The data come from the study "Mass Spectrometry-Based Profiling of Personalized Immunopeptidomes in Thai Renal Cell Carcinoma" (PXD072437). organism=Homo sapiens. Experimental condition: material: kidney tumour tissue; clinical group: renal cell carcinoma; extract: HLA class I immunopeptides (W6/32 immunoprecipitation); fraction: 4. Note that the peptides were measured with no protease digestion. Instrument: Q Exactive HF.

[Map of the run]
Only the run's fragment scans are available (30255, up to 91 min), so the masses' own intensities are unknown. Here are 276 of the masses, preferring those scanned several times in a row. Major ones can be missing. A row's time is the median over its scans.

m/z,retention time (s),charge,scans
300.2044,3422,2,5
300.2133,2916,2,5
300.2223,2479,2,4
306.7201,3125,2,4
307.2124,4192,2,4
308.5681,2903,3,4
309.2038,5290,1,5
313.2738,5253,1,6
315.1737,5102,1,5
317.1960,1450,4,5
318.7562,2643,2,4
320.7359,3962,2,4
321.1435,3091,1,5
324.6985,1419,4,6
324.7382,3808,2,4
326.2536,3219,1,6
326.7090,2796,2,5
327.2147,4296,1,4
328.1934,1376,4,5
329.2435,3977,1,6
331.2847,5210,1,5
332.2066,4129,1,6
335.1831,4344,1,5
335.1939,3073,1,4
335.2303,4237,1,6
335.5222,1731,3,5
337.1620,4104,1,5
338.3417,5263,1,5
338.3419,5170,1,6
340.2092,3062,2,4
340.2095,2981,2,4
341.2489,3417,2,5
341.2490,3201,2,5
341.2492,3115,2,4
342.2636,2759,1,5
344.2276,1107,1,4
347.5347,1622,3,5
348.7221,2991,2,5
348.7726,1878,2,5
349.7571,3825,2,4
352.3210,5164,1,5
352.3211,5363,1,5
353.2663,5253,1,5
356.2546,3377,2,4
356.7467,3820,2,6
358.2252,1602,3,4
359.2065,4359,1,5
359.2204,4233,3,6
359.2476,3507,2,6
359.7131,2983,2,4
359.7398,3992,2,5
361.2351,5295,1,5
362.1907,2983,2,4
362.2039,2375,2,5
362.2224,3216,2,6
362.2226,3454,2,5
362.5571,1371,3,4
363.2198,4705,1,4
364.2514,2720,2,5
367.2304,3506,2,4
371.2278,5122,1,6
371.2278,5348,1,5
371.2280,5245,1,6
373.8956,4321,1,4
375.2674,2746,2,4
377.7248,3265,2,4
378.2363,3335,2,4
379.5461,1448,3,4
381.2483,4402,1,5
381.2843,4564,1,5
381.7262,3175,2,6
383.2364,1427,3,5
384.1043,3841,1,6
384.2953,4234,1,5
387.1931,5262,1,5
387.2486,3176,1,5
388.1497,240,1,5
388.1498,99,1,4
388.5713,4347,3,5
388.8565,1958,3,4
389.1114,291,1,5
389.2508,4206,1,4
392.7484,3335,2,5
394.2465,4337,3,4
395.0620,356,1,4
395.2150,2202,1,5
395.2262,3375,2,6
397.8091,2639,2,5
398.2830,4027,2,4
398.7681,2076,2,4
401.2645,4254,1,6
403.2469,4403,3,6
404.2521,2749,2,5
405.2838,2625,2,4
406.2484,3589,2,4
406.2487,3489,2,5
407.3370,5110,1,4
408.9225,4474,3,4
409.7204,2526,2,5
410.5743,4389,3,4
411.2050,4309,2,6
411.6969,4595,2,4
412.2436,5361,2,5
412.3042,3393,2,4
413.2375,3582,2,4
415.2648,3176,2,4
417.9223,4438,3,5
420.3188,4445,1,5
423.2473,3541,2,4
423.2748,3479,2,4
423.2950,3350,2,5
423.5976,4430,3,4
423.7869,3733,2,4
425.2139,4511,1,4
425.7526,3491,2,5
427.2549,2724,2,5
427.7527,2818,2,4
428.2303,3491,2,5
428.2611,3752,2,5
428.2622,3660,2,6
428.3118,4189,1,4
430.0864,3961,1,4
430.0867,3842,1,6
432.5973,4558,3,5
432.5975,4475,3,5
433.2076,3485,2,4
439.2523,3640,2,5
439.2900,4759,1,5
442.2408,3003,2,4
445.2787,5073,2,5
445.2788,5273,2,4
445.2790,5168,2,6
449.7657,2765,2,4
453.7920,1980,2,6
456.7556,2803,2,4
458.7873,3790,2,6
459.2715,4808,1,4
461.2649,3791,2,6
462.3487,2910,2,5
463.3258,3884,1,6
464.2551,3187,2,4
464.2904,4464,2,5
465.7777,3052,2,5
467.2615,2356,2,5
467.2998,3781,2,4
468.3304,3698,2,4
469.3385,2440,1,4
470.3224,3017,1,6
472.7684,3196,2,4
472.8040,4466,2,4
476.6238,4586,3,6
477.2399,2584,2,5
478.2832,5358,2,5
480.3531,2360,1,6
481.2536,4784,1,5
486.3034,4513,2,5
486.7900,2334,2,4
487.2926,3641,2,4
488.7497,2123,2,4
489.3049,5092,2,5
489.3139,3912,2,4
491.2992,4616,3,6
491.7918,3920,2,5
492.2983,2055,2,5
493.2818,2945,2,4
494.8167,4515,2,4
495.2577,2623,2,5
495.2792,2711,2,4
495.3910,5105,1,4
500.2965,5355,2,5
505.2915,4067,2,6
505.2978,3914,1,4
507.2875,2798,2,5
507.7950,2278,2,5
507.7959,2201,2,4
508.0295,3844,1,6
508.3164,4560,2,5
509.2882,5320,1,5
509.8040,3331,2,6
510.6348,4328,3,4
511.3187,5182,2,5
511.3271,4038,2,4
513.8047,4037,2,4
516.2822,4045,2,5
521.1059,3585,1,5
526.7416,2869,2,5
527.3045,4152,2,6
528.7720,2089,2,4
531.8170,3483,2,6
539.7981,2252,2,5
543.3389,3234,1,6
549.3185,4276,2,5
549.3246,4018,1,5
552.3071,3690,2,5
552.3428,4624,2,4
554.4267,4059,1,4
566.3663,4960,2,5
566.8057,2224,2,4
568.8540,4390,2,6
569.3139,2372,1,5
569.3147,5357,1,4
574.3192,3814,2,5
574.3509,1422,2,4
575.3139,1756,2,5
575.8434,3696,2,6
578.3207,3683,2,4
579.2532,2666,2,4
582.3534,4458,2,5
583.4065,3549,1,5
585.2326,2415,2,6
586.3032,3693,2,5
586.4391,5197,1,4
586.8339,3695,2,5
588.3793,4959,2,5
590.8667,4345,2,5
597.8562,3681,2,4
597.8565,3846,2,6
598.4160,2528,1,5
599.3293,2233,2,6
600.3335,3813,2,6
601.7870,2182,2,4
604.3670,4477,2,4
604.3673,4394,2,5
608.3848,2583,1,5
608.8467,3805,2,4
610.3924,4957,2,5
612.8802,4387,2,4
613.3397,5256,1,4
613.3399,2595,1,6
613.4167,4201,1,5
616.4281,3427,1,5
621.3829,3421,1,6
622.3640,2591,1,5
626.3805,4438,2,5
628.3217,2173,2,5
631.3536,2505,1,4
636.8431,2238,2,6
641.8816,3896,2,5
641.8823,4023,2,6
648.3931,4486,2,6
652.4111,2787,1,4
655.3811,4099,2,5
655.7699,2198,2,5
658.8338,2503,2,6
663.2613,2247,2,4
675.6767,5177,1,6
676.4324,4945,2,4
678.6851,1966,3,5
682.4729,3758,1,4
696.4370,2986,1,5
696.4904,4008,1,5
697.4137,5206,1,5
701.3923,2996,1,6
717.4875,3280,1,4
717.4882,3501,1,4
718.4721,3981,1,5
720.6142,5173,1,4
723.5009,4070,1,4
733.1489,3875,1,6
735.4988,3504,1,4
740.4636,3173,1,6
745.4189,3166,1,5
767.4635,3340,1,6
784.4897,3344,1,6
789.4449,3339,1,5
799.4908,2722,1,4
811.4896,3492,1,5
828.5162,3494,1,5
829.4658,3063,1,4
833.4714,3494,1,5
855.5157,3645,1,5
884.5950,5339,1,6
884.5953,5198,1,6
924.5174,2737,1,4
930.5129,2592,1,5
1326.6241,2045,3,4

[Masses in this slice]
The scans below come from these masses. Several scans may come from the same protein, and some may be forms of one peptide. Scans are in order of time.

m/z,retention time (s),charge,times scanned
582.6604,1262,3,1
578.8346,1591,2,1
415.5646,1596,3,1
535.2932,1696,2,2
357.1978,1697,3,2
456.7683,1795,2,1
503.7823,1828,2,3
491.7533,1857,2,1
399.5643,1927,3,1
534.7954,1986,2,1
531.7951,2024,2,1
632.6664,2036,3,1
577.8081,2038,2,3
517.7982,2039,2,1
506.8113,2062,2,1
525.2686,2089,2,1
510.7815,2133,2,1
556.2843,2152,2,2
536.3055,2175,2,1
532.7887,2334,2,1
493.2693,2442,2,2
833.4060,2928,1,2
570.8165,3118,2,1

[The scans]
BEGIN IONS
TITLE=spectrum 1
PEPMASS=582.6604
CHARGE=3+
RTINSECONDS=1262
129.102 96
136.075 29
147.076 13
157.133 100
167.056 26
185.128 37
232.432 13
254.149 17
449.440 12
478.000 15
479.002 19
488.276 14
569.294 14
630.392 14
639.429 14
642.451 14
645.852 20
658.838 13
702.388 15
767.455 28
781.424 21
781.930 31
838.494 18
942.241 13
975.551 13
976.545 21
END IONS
Likeliest peptide: ALSALSDLHAHKLRVD
Certainty: fairly high, 90%
Labelled peaks:
- a_2, 157.133
- b_2, 185.128
- y_14(2+)+i, 781.930
- y_6, 767.455
- y_14(2+), 781.424
- y_11(2+), 645.852
- y_7, 838.494
- b_3-H2O, 254.149
- y_12(2+), 702.388
- y_8(2+), 488.276
- y_5, 630.392
- y_8, 975.551

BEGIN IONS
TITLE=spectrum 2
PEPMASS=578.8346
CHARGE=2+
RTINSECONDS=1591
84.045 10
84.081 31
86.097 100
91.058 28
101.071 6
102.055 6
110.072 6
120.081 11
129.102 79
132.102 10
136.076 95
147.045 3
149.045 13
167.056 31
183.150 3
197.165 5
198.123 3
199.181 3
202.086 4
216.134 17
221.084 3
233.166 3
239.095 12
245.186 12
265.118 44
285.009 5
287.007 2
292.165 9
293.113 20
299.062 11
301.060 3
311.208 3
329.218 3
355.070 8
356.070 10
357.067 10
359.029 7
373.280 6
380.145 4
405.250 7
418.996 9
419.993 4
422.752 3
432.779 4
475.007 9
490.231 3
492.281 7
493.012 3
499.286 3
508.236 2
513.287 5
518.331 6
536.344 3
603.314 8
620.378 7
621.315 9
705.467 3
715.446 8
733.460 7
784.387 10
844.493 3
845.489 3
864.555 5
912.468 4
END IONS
Likeliest peptide: YESKLYKIL
Certainty: high, 99%
Labelled peaks:
- Imm-L/I, 86.097
- Imm-Y, 136.076
- a_2, 265.118
- Imm-K-NH3, 84.081
- b_2, 293.113
- int(SK), 216.134
- y_2, 245.186
- Imm-E-H2O, 84.045
- b_6, 784.387
- y_1, 132.102
- int(YK), 292.165
- b_5-H2O, 603.314
- int(KLY), 405.250
- int(SKLY), 492.281
- Imm-E, 102.055
- y_4-H2O, 518.331
- y_3, 373.280
- y_7, 864.555
- b_8(2+), 513.287
- y_7(2+), 432.779
- b_3, 380.145
- int(SK-H2O), 198.123
- int(SKL-H2O), 311.208
- int(SKL), 329.218
- y_4, 536.344
- b_4-H2O, 490.231
- b_4, 508.236

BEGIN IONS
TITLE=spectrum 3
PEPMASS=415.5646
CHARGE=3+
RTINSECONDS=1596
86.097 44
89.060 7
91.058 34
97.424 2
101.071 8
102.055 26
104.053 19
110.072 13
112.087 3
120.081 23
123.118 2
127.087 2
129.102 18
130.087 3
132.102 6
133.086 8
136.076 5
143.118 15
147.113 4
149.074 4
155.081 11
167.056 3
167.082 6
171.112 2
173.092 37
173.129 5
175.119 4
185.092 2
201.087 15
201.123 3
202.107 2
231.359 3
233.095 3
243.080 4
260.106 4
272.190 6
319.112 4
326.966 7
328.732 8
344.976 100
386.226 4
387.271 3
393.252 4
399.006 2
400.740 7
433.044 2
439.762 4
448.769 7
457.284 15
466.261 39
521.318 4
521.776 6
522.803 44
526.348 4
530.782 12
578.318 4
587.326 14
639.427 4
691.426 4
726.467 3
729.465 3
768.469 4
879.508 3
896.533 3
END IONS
Likeliest peptide: AEMQELRVRL
Certainty: high, 99%
Labelled peaks:
- Imm-L/I, 86.097
- y_8(2+), 522.803
- a_2, 173.092
- Imm-E, 102.055
- Imm-M, 104.053
- b_2, 201.087
- y_7(2+), 457.284
- y_9(2+), 587.326
- y_5(2+), 328.732
- Imm-Q, 101.071
- y_7-NH3(2+), 448.769
- y_4(2+), 272.190
- y_1, 132.102
- y_6-NH3, 768.469
- y_9-H2O(2+), 578.318
- y_4-NH3, 526.348
- y_5-NH3, 639.427
- y_6(2+), 393.252
- Imm-R-NH3, 112.087
- y_7-NH3, 896.533
- y_3, 387.271

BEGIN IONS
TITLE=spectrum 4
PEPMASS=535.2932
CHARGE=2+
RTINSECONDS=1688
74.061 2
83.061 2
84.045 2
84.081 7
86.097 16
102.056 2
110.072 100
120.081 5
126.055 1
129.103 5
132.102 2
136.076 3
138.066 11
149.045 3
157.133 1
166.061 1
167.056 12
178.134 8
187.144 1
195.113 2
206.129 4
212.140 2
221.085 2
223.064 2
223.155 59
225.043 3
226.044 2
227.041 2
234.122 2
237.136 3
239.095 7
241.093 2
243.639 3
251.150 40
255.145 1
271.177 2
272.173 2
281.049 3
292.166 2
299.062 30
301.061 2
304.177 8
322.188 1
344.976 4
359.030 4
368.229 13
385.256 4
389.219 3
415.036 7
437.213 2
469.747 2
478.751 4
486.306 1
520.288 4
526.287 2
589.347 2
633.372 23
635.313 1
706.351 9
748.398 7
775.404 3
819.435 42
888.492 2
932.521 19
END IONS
Likeliest peptide: HLADFTPRL
Certainty: high, 99%
Labelled peaks:
- Imm-H, 110.072
- a_2, 223.155
- y_7, 819.435
- b_2, 251.150
- y_5, 633.372
- y_8, 932.521
- Imm-L/I, 86.097
- y_3-NH3, 368.229
- b_3-H2O, 304.177
- y_6, 748.398
- Imm-F, 120.081
- y_3, 385.256
- b_4, 437.213
- y_1, 132.102
- parent-H2O(2+), 526.287
- Imm-T, 74.061
- y_2-NH3, 271.177
- b_8(2+), 469.747
- b_3, 322.188
- y_4, 486.306

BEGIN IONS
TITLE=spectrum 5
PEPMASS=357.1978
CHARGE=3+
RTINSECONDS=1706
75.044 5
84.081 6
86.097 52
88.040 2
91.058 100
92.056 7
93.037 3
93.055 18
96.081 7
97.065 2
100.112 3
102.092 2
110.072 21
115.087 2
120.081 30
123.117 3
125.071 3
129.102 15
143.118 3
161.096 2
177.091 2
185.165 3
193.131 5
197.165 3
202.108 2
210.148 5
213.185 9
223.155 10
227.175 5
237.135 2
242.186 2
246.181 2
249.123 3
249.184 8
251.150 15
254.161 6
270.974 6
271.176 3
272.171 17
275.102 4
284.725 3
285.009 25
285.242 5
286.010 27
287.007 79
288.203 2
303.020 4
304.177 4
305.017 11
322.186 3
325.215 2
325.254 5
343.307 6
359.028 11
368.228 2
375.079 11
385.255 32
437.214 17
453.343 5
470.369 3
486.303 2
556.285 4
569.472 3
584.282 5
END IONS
The same neutral mass as scan 4, in a different charge state and at about the same time. Shared peaks include that scan's b_2, b_3, b_4, y_3 and y_4.
Likeliest peptide: HLADFTPRL
Certainty: high, 99%
Labelled peaks:
- Imm-L/I, 86.097
- y_3, 385.255
- Imm-F, 120.081
- Imm-H, 110.072
- b_4, 437.214
- b_2, 251.150
- a_2, 223.155
- b_5, 584.282
- y_3(2+), 193.131
- a_5, 556.285
- b_3-H2O, 304.177
- y_2-NH3, 271.176
- b_3, 322.186
- Imm-D, 88.040
- y_4, 486.303
- y_2, 288.203
- y_3-NH3, 368.228

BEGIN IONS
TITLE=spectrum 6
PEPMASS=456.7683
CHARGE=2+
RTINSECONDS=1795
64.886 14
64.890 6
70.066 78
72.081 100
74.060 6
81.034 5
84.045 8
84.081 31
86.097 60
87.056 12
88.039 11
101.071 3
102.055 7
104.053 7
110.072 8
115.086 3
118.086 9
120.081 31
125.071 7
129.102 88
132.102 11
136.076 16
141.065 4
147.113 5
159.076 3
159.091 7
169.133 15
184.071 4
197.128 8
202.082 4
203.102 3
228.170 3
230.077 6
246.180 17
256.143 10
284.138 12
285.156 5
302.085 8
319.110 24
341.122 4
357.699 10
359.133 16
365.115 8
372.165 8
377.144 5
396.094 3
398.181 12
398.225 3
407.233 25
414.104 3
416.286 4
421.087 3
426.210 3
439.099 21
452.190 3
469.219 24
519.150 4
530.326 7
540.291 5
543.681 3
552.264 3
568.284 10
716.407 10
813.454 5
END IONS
Likeliest peptide: VPWNAVKV
Certainty: high, 99%
Labelled peaks:
- Imm-V, 72.081
- Imm-P, 70.066
- Imm-K-NH3, 84.081
- y_7(2+), 407.233
- int(PWNA), 469.219
- y_2, 246.180
- a_2, 169.133
- int(PWN), 398.181
- Imm-N, 87.056
- b_5, 568.284
- y_6, 716.407
- y_1, 118.086
- int(WNA), 372.165
- b_2, 197.128
- y_5, 530.326
- Imm-W, 159.091
- int(NAV), 285.156
- a_5, 540.291
- y_7, 813.454
- y_4, 416.286
- y_2-H2O, 228.170
- b_7(2+), 398.225

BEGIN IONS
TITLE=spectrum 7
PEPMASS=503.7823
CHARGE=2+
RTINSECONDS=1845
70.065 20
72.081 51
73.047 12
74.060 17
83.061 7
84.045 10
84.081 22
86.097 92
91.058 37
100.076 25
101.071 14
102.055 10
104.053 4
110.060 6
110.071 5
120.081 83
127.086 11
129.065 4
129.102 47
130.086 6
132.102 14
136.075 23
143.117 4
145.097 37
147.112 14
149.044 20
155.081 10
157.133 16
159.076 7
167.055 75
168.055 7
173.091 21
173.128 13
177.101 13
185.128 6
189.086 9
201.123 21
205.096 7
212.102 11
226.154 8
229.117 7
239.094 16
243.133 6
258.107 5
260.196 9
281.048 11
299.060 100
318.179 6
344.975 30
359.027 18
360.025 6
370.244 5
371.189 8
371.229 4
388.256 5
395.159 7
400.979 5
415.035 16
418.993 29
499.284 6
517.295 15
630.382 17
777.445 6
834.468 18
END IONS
Likeliest peptide: ATGFLEQLK
Certainty: high, 99%
Labelled peaks:
- Imm-L/I, 86.097
- Imm-F, 120.081
- y_1-H2O, 129.102
- a_2, 145.097
- Imm-K-NH3, 84.081
- b_2, 173.091
- y_7, 834.468
- Imm-T, 74.060
- y_5, 630.382
- y_4, 517.295
- y_1, 147.112
- Imm-Q, 101.071
- b_3-H2O, 212.102
- Imm-E-H2O, 84.045
- Imm-E, 102.055
- b_2-H2O, 155.081
- y_2, 260.196
- int(LEQ), 371.189
- y_6, 777.445
- int(GFL), 318.179
- y_4-H2O, 499.284
- y_1-NH3, 130.086
- y_3, 388.256
- y_3-H2O, 370.244
- y_3-NH3, 371.229

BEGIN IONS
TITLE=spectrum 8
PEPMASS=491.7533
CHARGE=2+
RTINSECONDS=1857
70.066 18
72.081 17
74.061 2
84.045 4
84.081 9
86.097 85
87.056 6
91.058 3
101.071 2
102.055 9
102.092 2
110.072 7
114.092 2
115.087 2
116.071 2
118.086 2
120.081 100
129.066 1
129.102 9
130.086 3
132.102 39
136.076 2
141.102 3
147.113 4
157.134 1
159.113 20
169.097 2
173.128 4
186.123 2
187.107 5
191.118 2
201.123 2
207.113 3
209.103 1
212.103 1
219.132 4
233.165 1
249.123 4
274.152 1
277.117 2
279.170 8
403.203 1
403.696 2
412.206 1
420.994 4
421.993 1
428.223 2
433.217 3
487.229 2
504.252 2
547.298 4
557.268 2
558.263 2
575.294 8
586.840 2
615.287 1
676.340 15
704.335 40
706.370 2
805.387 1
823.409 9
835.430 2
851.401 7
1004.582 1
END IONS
Likeliest peptide: FERAAEFL
Certainty: high, 99%
Labelled peaks:
- Imm-F, 120.081
- Imm-L/I, 86.097
- b_6, 704.335
- y_1, 132.102
- a_6, 676.340
- Imm-E, 102.055
- a_7, 823.409
- y_2, 279.170
- b_5, 575.294
- b_7, 851.401
- Imm-E-H2O, 84.045
- a_5, 547.298
- a_2, 249.123
- b_3, 433.217
- b_4, 504.252
- y_1-H2O, 114.092
- b_2, 277.117
- int(ERAA), 428.223
- b_4-NH3, 487.229
- y_7, 835.430
- b_5-NH3, 558.263

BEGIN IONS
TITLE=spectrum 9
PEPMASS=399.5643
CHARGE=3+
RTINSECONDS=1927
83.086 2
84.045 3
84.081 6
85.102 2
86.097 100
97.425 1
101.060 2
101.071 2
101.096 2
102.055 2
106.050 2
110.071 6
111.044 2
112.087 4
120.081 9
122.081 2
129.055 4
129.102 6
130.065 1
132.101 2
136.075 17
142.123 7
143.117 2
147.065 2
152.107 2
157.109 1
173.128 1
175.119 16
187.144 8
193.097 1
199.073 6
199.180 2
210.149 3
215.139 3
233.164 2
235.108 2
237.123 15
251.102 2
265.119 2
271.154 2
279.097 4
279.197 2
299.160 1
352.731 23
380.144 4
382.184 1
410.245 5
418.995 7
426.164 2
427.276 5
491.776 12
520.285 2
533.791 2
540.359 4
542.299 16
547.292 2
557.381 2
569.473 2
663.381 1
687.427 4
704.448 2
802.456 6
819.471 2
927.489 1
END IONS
Likeliest peptide: ITYDFIIRR
Certainty: high, 99%
Labelled peaks:
- Imm-L/I, 86.097
- y_5(2+), 352.731
- Imm-Y, 136.075
- y_1, 175.119
- y_8(2+), 542.299
- int(TY-CO), 237.123
- y_7(2+), 491.776
- Imm-F, 120.081
- a_2, 187.144
- y_6-NH3, 802.456
- y_6(2+), 410.245
- y_3-NH3, 427.276
- Imm-R-NH3, 112.087
- int(TYD), 380.144
- int(YD), 279.097
- y_5-NH3, 687.427
- y_4-NH3, 540.359
- b_2, 215.139
- int(TY), 265.119
- int(YD-CO), 251.102
- int(YDF), 426.164
- y_4(2+), 279.197
- y_8-NH3(2+), 533.791
- y_5, 704.448
- y_4, 557.381
- y_1-H2O, 157.109

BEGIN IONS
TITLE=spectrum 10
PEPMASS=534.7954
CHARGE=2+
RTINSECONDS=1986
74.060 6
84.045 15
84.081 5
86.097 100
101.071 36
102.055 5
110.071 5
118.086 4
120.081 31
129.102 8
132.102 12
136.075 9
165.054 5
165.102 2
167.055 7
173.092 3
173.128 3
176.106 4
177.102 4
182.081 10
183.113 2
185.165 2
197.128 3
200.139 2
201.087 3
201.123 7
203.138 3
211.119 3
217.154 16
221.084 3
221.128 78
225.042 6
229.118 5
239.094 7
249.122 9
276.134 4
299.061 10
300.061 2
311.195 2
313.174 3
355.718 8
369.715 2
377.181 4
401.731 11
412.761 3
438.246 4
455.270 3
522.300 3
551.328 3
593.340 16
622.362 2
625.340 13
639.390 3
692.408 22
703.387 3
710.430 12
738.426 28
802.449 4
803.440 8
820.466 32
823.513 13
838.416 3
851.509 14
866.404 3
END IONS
Likeliest peptide: TFQVARIAY
Certainty: high, 99%
Labelled peaks:
- Imm-L/I, 86.097
- a_2, 221.128
- Imm-Q, 101.071
- y_7, 820.466
- Imm-F, 120.081
- y_6, 692.408
- y_5, 593.340
- Imm-Q-NH3, 84.045
- y_1, 182.081
- Imm-Y, 136.075
- b_2, 249.122
- y_7-NH3, 803.440
- a_1, 74.060
- b_3, 377.181
- int(FQ), 276.134
- int(QVAR), 455.270
- b_6, 703.387
- y_4, 522.300

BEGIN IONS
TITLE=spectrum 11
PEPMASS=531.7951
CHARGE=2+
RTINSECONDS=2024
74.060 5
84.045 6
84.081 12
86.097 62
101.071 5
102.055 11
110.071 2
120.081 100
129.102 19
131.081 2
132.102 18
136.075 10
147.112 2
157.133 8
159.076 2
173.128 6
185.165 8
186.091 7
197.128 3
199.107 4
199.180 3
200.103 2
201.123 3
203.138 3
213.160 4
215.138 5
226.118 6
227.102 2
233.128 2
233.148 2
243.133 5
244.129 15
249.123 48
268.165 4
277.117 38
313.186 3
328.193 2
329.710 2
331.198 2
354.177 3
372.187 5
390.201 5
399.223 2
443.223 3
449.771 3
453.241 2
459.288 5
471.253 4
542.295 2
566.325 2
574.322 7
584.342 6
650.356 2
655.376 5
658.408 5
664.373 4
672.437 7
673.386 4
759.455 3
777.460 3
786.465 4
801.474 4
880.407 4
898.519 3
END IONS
Likeliest peptide: FELVDKQAL
Certainty: high, 99%
Labelled peaks:
- Imm-F, 120.081
- Imm-L/I, 86.097
- a_2, 249.123
- b_2, 277.117
- y_1, 132.102
- int(DK), 244.129
- Imm-K-NH3, 84.081
- Imm-E, 102.055
- int(LV-CO), 185.165
- y_5, 574.322
- Imm-E-H2O, 84.045
- y_6-H2O, 655.376
- Imm-Q, 101.071
- int(EL), 243.133
- b_3-H2O, 372.187
- int(EL-CO), 215.138
- b_3, 390.201
- y_4, 459.288
- y_6, 673.386
- b_4-H2O, 471.253
- y_7, 786.465
- int(LV), 213.160
- y_3-H2O, 313.186
- y_2, 203.138
- int(DKQA), 443.223
- y_3, 331.198
- y_6-H2O(2+), 328.193
- int(QA), 200.103

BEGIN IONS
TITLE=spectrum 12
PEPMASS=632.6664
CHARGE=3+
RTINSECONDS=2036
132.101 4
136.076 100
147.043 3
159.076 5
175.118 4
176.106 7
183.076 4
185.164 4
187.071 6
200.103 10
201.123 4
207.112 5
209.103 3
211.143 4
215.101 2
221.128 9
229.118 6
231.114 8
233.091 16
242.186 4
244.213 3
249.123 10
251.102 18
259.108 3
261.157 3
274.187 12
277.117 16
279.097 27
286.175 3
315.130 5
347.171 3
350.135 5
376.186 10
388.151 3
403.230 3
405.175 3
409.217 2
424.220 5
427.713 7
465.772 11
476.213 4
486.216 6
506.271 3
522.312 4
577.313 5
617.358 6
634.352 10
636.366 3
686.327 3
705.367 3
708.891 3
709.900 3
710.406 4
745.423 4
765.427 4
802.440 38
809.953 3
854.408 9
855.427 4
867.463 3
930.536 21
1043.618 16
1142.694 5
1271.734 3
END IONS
Likeliest peptide: YDAQFEVIKGQTIEVR
Certainty: high, 99%
Labelled peaks:
- Imm-Y, 136.076
- y_7, 802.440
- b_2, 279.097
- y_8, 930.536
- a_2, 251.102
- int(FE), 277.117
- y_9, 1043.618
- y_2, 274.187
- y_8(2+), 465.772
- int(FE-CO), 249.123
- int(AQ), 200.103
- int(FEV), 376.186
- int(DA), 187.071
- y_5, 617.358
- int(EV), 229.118
- int(DA-CO), 159.076
- b_3, 350.135
- int(DAQ), 315.130
- y_10, 1142.694
- y_1, 175.118
- int(EV-CO), 201.123
- y_6, 745.423
- int(IK), 242.186
- int(AQFE), 476.213
- y_13-NH3(2+), 765.427
- y_12(2+)+i, 710.406
- y_9(2+), 522.312
- y_12(2+), 709.900
- y_11, 1271.734
- int(QFE), 405.175
- y_11(2+), 636.366
- int(AQF), 347.171
- y_3, 403.230
- int(FE-H2O), 259.108

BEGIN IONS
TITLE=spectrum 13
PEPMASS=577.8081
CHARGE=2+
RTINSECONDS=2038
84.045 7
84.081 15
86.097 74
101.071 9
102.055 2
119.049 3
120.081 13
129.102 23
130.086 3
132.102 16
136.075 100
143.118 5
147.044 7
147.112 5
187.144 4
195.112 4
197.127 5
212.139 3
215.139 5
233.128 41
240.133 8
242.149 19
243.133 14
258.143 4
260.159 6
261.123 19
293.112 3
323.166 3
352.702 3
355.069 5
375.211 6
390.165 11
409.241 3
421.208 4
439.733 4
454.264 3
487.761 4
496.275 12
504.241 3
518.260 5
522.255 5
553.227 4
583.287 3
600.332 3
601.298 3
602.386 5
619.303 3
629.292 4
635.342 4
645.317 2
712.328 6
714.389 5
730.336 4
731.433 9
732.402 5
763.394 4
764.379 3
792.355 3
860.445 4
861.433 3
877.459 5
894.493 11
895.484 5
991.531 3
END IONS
Likeliest peptide: YPYEKTLQL
Certainty: high, 99%
Labelled peaks:
- Imm-Y, 136.075
- Imm-L/I, 86.097
- a_2, 233.128
- b_2, 261.123
- y_2-H2O, 242.149
- y_1, 132.102
- Imm-K-NH3, 84.081
- y_2-NH3, 243.133
- y_8(2+), 496.275
- int(PYE), 390.165
- y_7, 894.493
- Imm-Q, 101.071
- y_6, 731.433
- int(EK-H2O), 240.133
- Imm-E-H2O, 84.045
- y_2, 260.159
- int(TL-H2O), 197.127
- y_5, 602.386
- int(PYEK), 518.260
- int(YEKT), 522.255
- int(TL), 215.139
- b_4, 553.227
- int(EK), 258.143
- y_8-NH3(2+), 487.761
- int(TL-CO), 187.144
- int(YEK), 421.208
- int(PYEKT), 619.303
- y_8, 991.531
- int(YE), 293.112
- Imm-E, 102.055

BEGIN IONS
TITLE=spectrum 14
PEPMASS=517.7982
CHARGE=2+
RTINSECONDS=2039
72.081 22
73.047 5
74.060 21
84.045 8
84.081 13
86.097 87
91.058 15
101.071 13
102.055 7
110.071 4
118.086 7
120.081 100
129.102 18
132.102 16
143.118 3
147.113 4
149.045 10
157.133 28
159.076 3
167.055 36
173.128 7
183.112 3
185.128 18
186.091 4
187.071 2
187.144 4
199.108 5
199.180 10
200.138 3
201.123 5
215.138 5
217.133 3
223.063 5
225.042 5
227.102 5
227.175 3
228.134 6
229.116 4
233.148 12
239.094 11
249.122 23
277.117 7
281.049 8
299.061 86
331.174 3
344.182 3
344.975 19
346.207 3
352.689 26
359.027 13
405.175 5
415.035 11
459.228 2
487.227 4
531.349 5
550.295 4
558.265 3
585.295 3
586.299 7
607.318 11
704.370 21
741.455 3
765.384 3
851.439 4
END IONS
Likeliest peptide: FEQVKGITL
Certainty: high, 99%
Labelled peaks:
- Imm-F, 120.081
- Imm-L/I, 86.097
- a_2, 249.122
- Imm-V, 72.081
- Imm-T, 74.060
- y_1, 132.102
- Imm-Q, 101.071
- Imm-K-NH3, 84.081
- y_2, 233.148
- Imm-E-H2O, 84.045
- b_2, 277.117
- Imm-E, 102.055
- y_5, 531.349
- b_3, 405.175
- y_2-H2O, 215.138
- y_7-NH3, 741.455

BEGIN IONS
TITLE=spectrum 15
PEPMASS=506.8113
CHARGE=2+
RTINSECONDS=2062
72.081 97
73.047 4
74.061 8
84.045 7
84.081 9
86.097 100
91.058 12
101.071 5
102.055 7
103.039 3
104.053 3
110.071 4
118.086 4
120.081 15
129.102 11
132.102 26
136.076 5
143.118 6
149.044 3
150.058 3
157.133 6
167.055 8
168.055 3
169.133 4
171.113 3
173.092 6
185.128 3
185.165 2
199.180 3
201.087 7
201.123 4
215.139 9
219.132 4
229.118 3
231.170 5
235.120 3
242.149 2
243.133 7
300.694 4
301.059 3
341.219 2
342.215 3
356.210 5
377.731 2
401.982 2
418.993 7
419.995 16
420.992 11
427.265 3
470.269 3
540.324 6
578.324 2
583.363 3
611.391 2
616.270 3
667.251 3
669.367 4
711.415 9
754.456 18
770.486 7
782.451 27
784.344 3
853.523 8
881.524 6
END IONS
Likeliest peptide: LEARLQAVL
Certainty: high, 98%
Labelled peaks:
- Imm-L/I, 86.097
- Imm-V, 72.081
- b_7, 782.451
- y_1, 132.102
- a_7, 754.456
- b_6, 711.415
- a_2, 215.139
- a_8, 853.523
- Imm-E-H2O, 84.045
- b_2, 243.133
- y_7, 770.486
- Imm-E, 102.055
- int(EA), 201.087
- int(AV-CO), 143.118
- int(EA-CO), 173.092
- b_8, 881.524
- y_2, 231.170
- b_6(2+), 356.210
- Imm-Q, 101.071
- int(AV), 171.113
- b_4, 470.269
- b_5, 583.363
- int(LQ), 242.149

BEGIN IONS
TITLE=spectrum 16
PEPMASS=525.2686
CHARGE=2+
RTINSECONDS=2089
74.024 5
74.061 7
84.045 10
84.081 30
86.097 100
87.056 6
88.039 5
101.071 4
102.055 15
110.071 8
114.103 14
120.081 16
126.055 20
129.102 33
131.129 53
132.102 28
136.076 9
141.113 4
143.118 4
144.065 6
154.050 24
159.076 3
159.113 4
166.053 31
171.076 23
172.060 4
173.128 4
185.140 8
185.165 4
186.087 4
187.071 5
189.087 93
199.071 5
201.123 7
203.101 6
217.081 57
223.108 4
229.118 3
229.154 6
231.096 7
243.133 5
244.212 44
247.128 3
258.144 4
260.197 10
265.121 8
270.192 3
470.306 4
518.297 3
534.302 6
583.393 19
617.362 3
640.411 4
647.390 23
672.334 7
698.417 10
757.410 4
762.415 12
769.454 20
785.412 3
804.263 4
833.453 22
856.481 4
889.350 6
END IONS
Likeliest peptide: SEADLRIVM[+15.9949]
Certainty: high, 99%
Labelled peaks:
- Imm-L/I, 86.097
- a_2, 189.087
- b_2, 217.081
- y_1, 166.053
- y_5, 647.390
- y_7, 833.453
- y_7-CH4SO, 769.454
- y_5-CH4SO, 583.393
- Imm-E, 102.055
- y_6, 762.415
- Imm-E-H2O, 84.045
- y_6-CH4SO, 698.417
- y_2, 265.121
- y_2-CH4SO, 201.123
- b_6, 672.334
- y_4, 534.302
- Imm-D, 88.039
- int(AD), 187.071
- b_2-H2O, 199.071
- y_4-CH4SO, 470.306
- b_7, 785.412
- int(AD-CO), 159.076
- int(LR), 270.192
- int(DL), 229.118

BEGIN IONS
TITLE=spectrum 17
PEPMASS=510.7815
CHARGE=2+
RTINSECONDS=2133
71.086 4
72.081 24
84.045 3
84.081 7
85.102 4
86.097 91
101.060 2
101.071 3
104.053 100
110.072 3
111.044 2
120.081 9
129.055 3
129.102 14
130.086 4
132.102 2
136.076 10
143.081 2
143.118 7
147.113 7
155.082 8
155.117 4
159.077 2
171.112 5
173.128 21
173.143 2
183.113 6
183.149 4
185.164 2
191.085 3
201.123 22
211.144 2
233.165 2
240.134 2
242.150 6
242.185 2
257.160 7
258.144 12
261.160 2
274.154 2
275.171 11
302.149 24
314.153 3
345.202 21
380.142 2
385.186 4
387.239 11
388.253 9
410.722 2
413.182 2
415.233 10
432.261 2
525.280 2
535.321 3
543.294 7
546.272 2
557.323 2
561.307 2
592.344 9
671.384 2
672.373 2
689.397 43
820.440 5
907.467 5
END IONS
Likeliest peptide: LSMPGFIQK
Certainty: high, 99%
Labelled peaks:
- Imm-M, 104.053
- Imm-L/I, 86.097
- y_6, 689.397
- int(PGF), 302.149
- b_2, 201.123
- a_2, 173.128
- y_6(2+), 345.202
- y_1-H2O, 129.102
- y_2-NH3, 258.144
- y_2, 275.171
- int(PGFI), 415.233
- Imm-F, 120.081
- y_5, 592.344
- y_3, 388.253
- int(PG), 155.082
- int(PGFIQ), 543.294
- y_2-H2O, 257.160
- Imm-K-NH3, 84.081
- y_1, 147.113
- b_2-H2O, 183.113
- int(IQ), 242.150
- y_8, 907.467
- y_7, 820.440
- y_1-NH3, 130.086
- y_4, 535.321
- Imm-Q, 101.071
- Imm-Q-NH3, 84.045
- b_3-H2O, 314.153
- y_6-NH3, 672.373
- y_7(2+), 410.722
- int(FI-CO), 233.165
- int(FI), 261.160

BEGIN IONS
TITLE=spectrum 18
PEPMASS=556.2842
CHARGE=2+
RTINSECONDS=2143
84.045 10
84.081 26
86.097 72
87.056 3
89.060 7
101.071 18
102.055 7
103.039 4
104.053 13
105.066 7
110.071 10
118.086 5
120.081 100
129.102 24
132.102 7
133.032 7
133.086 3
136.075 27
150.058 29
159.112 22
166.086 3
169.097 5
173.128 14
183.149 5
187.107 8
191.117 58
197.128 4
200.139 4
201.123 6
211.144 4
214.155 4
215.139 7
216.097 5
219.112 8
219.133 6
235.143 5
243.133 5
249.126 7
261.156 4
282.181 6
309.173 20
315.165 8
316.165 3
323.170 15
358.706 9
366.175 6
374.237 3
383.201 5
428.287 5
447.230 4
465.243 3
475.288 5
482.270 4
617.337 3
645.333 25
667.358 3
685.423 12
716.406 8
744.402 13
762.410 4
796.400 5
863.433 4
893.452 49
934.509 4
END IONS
Likeliest peptide: AFPERVYVM
Certainty: high, 98%
Labelled peaks:
- Imm-F, 120.081
- a_2, 191.117
- y_7, 893.452
- y_1, 150.058
- Imm-Y, 136.075
- int(PERVY), 645.333
- int(PERVYV), 744.402
- Imm-M, 104.053
- Imm-E-H2O, 84.045
- b_2, 219.112
- y_2, 249.126
- Imm-E, 102.055
- int(PER), 383.201
- y_6, 796.400
- int(PERV), 482.270
- y_7(2+), 447.230
- b_7, 863.433
- y_5, 667.358
- b_3, 316.165

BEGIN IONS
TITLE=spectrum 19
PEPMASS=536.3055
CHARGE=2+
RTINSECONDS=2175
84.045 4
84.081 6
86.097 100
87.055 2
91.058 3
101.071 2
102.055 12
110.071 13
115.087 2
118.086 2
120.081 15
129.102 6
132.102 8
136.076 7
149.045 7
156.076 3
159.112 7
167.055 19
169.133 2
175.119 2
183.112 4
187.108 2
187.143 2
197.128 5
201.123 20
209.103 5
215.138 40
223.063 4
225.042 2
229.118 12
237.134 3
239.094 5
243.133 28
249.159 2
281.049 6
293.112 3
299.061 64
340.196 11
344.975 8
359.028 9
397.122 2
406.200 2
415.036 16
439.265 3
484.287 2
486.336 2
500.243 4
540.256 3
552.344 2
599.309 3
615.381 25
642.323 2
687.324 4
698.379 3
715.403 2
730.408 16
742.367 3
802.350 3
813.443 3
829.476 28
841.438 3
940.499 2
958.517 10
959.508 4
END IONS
Likeliest peptide: LEVDERVVL
Certainty: high, 99%
Labelled peaks:
- Imm-L/I, 86.097
- a_2, 215.138
- b_2, 243.133
- y_7, 829.476
- y_5, 615.381
- int(EV-CO), 201.123
- y_6, 730.408
- int(EV), 229.118
- Imm-E, 102.055
- y_8, 958.517
- y_1, 132.102
- Imm-E-H2O, 84.045
- int(VDER), 500.243
- b_6, 742.367
- b_7, 841.438
- a_7, 813.443
- y_4, 486.336
- b_8, 940.499
- int(ERVV), 484.287

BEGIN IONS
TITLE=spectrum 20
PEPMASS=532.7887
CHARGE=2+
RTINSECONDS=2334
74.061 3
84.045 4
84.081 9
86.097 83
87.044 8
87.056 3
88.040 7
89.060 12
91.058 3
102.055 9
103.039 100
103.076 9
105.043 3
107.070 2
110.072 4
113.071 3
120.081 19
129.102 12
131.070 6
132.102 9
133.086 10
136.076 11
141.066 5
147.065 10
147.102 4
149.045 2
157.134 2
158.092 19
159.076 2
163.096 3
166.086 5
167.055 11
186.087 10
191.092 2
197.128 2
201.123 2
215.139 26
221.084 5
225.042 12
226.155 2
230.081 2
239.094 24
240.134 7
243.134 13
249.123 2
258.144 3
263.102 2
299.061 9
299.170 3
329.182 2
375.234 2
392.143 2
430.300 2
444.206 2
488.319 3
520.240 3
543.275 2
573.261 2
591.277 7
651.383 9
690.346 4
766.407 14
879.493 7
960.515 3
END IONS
Likeliest peptide: NALDYIRTV
Certainty: high, 99%
Labelled peaks:
- Imm-L/I, 86.097
- a_2, 158.092
- y_6, 766.407
- Imm-Y, 136.076
- b_2, 186.087
- y_5, 651.383
- y_7, 879.493
- Imm-D, 88.040
- b_6, 690.346
- y_4, 488.319
- b_3, 299.170
- a_1, 87.056
- Imm-T, 74.061
- y_3, 375.234
- y_2-H2O, 201.123

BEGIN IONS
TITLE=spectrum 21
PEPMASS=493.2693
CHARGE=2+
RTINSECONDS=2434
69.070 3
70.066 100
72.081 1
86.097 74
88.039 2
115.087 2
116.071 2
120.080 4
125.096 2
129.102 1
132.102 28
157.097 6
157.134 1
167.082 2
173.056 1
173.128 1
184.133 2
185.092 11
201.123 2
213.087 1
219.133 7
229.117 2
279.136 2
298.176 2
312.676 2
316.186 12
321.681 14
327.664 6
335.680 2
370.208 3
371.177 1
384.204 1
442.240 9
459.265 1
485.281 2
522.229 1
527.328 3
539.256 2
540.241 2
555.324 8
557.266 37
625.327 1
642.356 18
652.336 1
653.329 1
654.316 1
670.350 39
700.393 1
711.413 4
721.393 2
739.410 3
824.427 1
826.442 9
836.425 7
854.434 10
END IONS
Likeliest peptide: DGLRDLPSI
Certainty: high, 99%
Labelled peaks:
- Imm-P, 70.066
- Imm-L/I, 86.097
- b_6, 670.350
- b_5, 557.266
- y_1, 132.102
- a_6, 642.356
- y_3, 316.186
- int(PS), 185.092
- b_8, 854.434
- b_4, 442.240
- a_8, 826.442
- b_8-H2O, 836.425
- y_2, 219.133
- int(PS-CO), 157.097
- y_3-H2O, 298.176
- b_5-NH3, 540.241
- a_1, 88.039
- b_5(2+), 279.136
- y_2-H2O, 201.123
- int(PS-H2O), 167.082
- b_6(2+), 335.680
- b_5-H2O, 539.256
- int(DL), 229.117
- b_6-NH3, 653.329
- b_2, 173.056
- b_6-H2O, 652.336
- b_7(2+), 384.204
- y_6, 700.393

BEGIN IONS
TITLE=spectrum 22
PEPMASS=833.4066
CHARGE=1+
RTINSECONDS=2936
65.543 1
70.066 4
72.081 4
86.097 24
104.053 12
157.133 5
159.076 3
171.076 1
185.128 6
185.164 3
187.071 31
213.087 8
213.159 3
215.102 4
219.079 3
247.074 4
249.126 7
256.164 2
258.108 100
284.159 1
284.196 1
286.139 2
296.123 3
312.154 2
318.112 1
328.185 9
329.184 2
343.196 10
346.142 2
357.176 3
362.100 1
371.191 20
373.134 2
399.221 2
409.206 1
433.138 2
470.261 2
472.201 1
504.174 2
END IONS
Likeliest peptide: DAAIVDMV
Certainty: high, 98%
Labelled peaks:
- b_3, 258.108
- b_2, 187.071
- Imm-L/I, 86.097
- b_4, 371.191
- Imm-M, 104.053
- a_4, 343.196
- int(IVD), 328.185
- y_2, 249.126
- int(AI), 185.128
- int(AI-CO), 157.133
- int(VD), 215.102
- Imm-V, 72.081
- int(DM), 247.074
- int(IV-CO), 185.164
- int(DM-CO), 219.079
- a_2, 159.076
- int(IV), 213.159
- int(AIVD), 399.221
- b_5, 470.261
- y_3-H2O, 346.142
- int(AAI), 256.164
- int(AIV), 284.196

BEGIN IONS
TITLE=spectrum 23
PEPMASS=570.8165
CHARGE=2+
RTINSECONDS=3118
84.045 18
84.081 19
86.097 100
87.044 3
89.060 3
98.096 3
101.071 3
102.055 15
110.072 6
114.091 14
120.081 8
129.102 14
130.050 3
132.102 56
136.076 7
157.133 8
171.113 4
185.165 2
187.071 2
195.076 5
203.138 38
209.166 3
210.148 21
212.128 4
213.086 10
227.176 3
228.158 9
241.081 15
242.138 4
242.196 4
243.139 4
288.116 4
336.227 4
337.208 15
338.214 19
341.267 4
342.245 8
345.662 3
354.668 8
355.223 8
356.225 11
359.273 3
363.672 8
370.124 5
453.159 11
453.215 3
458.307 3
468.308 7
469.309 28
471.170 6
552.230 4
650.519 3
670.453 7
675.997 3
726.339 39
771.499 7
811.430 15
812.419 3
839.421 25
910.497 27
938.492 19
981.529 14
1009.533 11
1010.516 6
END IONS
Likeliest peptide: [-17.0265]-QEETVRIVAL
Certainty: high, 99%
Labelled peaks:
- Imm-L/I, 86.097
- y_1, 132.102
- b_6, 726.339
- y_2, 203.138
- a_8, 910.497
- b_7, 839.421
- b_8, 938.492
- a_1, 84.045
- Imm-E, 102.055
- a_7, 811.430
- b_2, 241.081
- a_9, 981.529
- y_1-H2O, 114.091
- b_9, 1009.533
- b_4-H2O, 453.159
- a_2, 213.086
- b_6-H2O(2+), 354.668
- b_6(2+), 363.672
- y_7, 771.499
- y_6, 670.453
- b_4, 471.170
- b_3, 370.124
- b_5-H2O, 552.230
- int(VA), 171.113
- Imm-Q, 101.071

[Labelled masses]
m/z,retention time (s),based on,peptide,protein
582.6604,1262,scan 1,ALSALSDLHAHKLRVD,HBA1 (or a close relative)
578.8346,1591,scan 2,YESKLYKIL,CSNK1A1
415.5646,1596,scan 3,AEMQELRVRL,CCAR2
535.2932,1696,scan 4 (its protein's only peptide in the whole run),HLADFTPRL,DNAJC13 (rests on one peptide)
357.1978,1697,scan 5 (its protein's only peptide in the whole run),HLADFTPRL,DNAJC13 (rests on one peptide)
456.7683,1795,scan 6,VPWNAVKV,CCAR2
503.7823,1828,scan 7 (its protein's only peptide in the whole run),ATGFLEQLK,ST7 (rests on one peptide)
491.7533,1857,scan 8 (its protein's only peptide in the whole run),FERAAEFL,PPP1R12C (rests on one peptide)
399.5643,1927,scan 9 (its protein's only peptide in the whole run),ITYDFIIRR,CHRNB2 (rests on one peptide)
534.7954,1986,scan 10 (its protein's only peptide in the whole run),TFQVARIAY,PID1 (rests on one peptide)
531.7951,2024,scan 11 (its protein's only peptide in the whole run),FELVDKQAL,ZNF148 (rests on one peptide)
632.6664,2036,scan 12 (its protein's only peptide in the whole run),YDAQFEVIKGQTIEVR,PECAM1 (rests on one peptide)
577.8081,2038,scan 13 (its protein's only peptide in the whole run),YPYEKTLQL,HYDIN (rests on one peptide)
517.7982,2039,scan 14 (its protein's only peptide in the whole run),FEQVKGITL,ACSL1 (rests on one peptide)
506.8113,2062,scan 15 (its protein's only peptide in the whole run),LEARLQAVL,ATF6B (rests on one peptide)
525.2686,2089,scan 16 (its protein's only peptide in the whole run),SEADLRIVM[+15.9949],ARHGAP5 (rests on one peptide)
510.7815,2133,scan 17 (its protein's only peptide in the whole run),LSMPGFIQK,CTC1 (rests on one peptide)
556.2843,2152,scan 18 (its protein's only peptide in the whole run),AFPERVYVM,GAREM1 (rests on one peptide)
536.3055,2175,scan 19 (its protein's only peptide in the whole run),LEVDERVVL,OPLAH (rests on one peptide)
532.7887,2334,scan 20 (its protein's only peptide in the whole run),NALDYIRTV,PRPF31 (rests on one peptide)
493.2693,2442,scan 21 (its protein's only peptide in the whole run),DGLRDLPSI,LPIN1 (rests on one peptide)
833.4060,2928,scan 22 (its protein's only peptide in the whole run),DAAIVDMV,EEF1A1 (or a close relative) (rests on one peptide)
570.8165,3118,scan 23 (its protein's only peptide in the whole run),[-17.0265]-QEETVRIVAL,TRIP6 (or a close relative) (rests on one peptide)

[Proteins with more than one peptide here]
- Scans 3 and 6: 2 peptides of Cell cycle and apoptosis regulator protein 2 (CCAR2, Q8N163). These scans cover residues 106-113 and 859-868 of its 923 residues.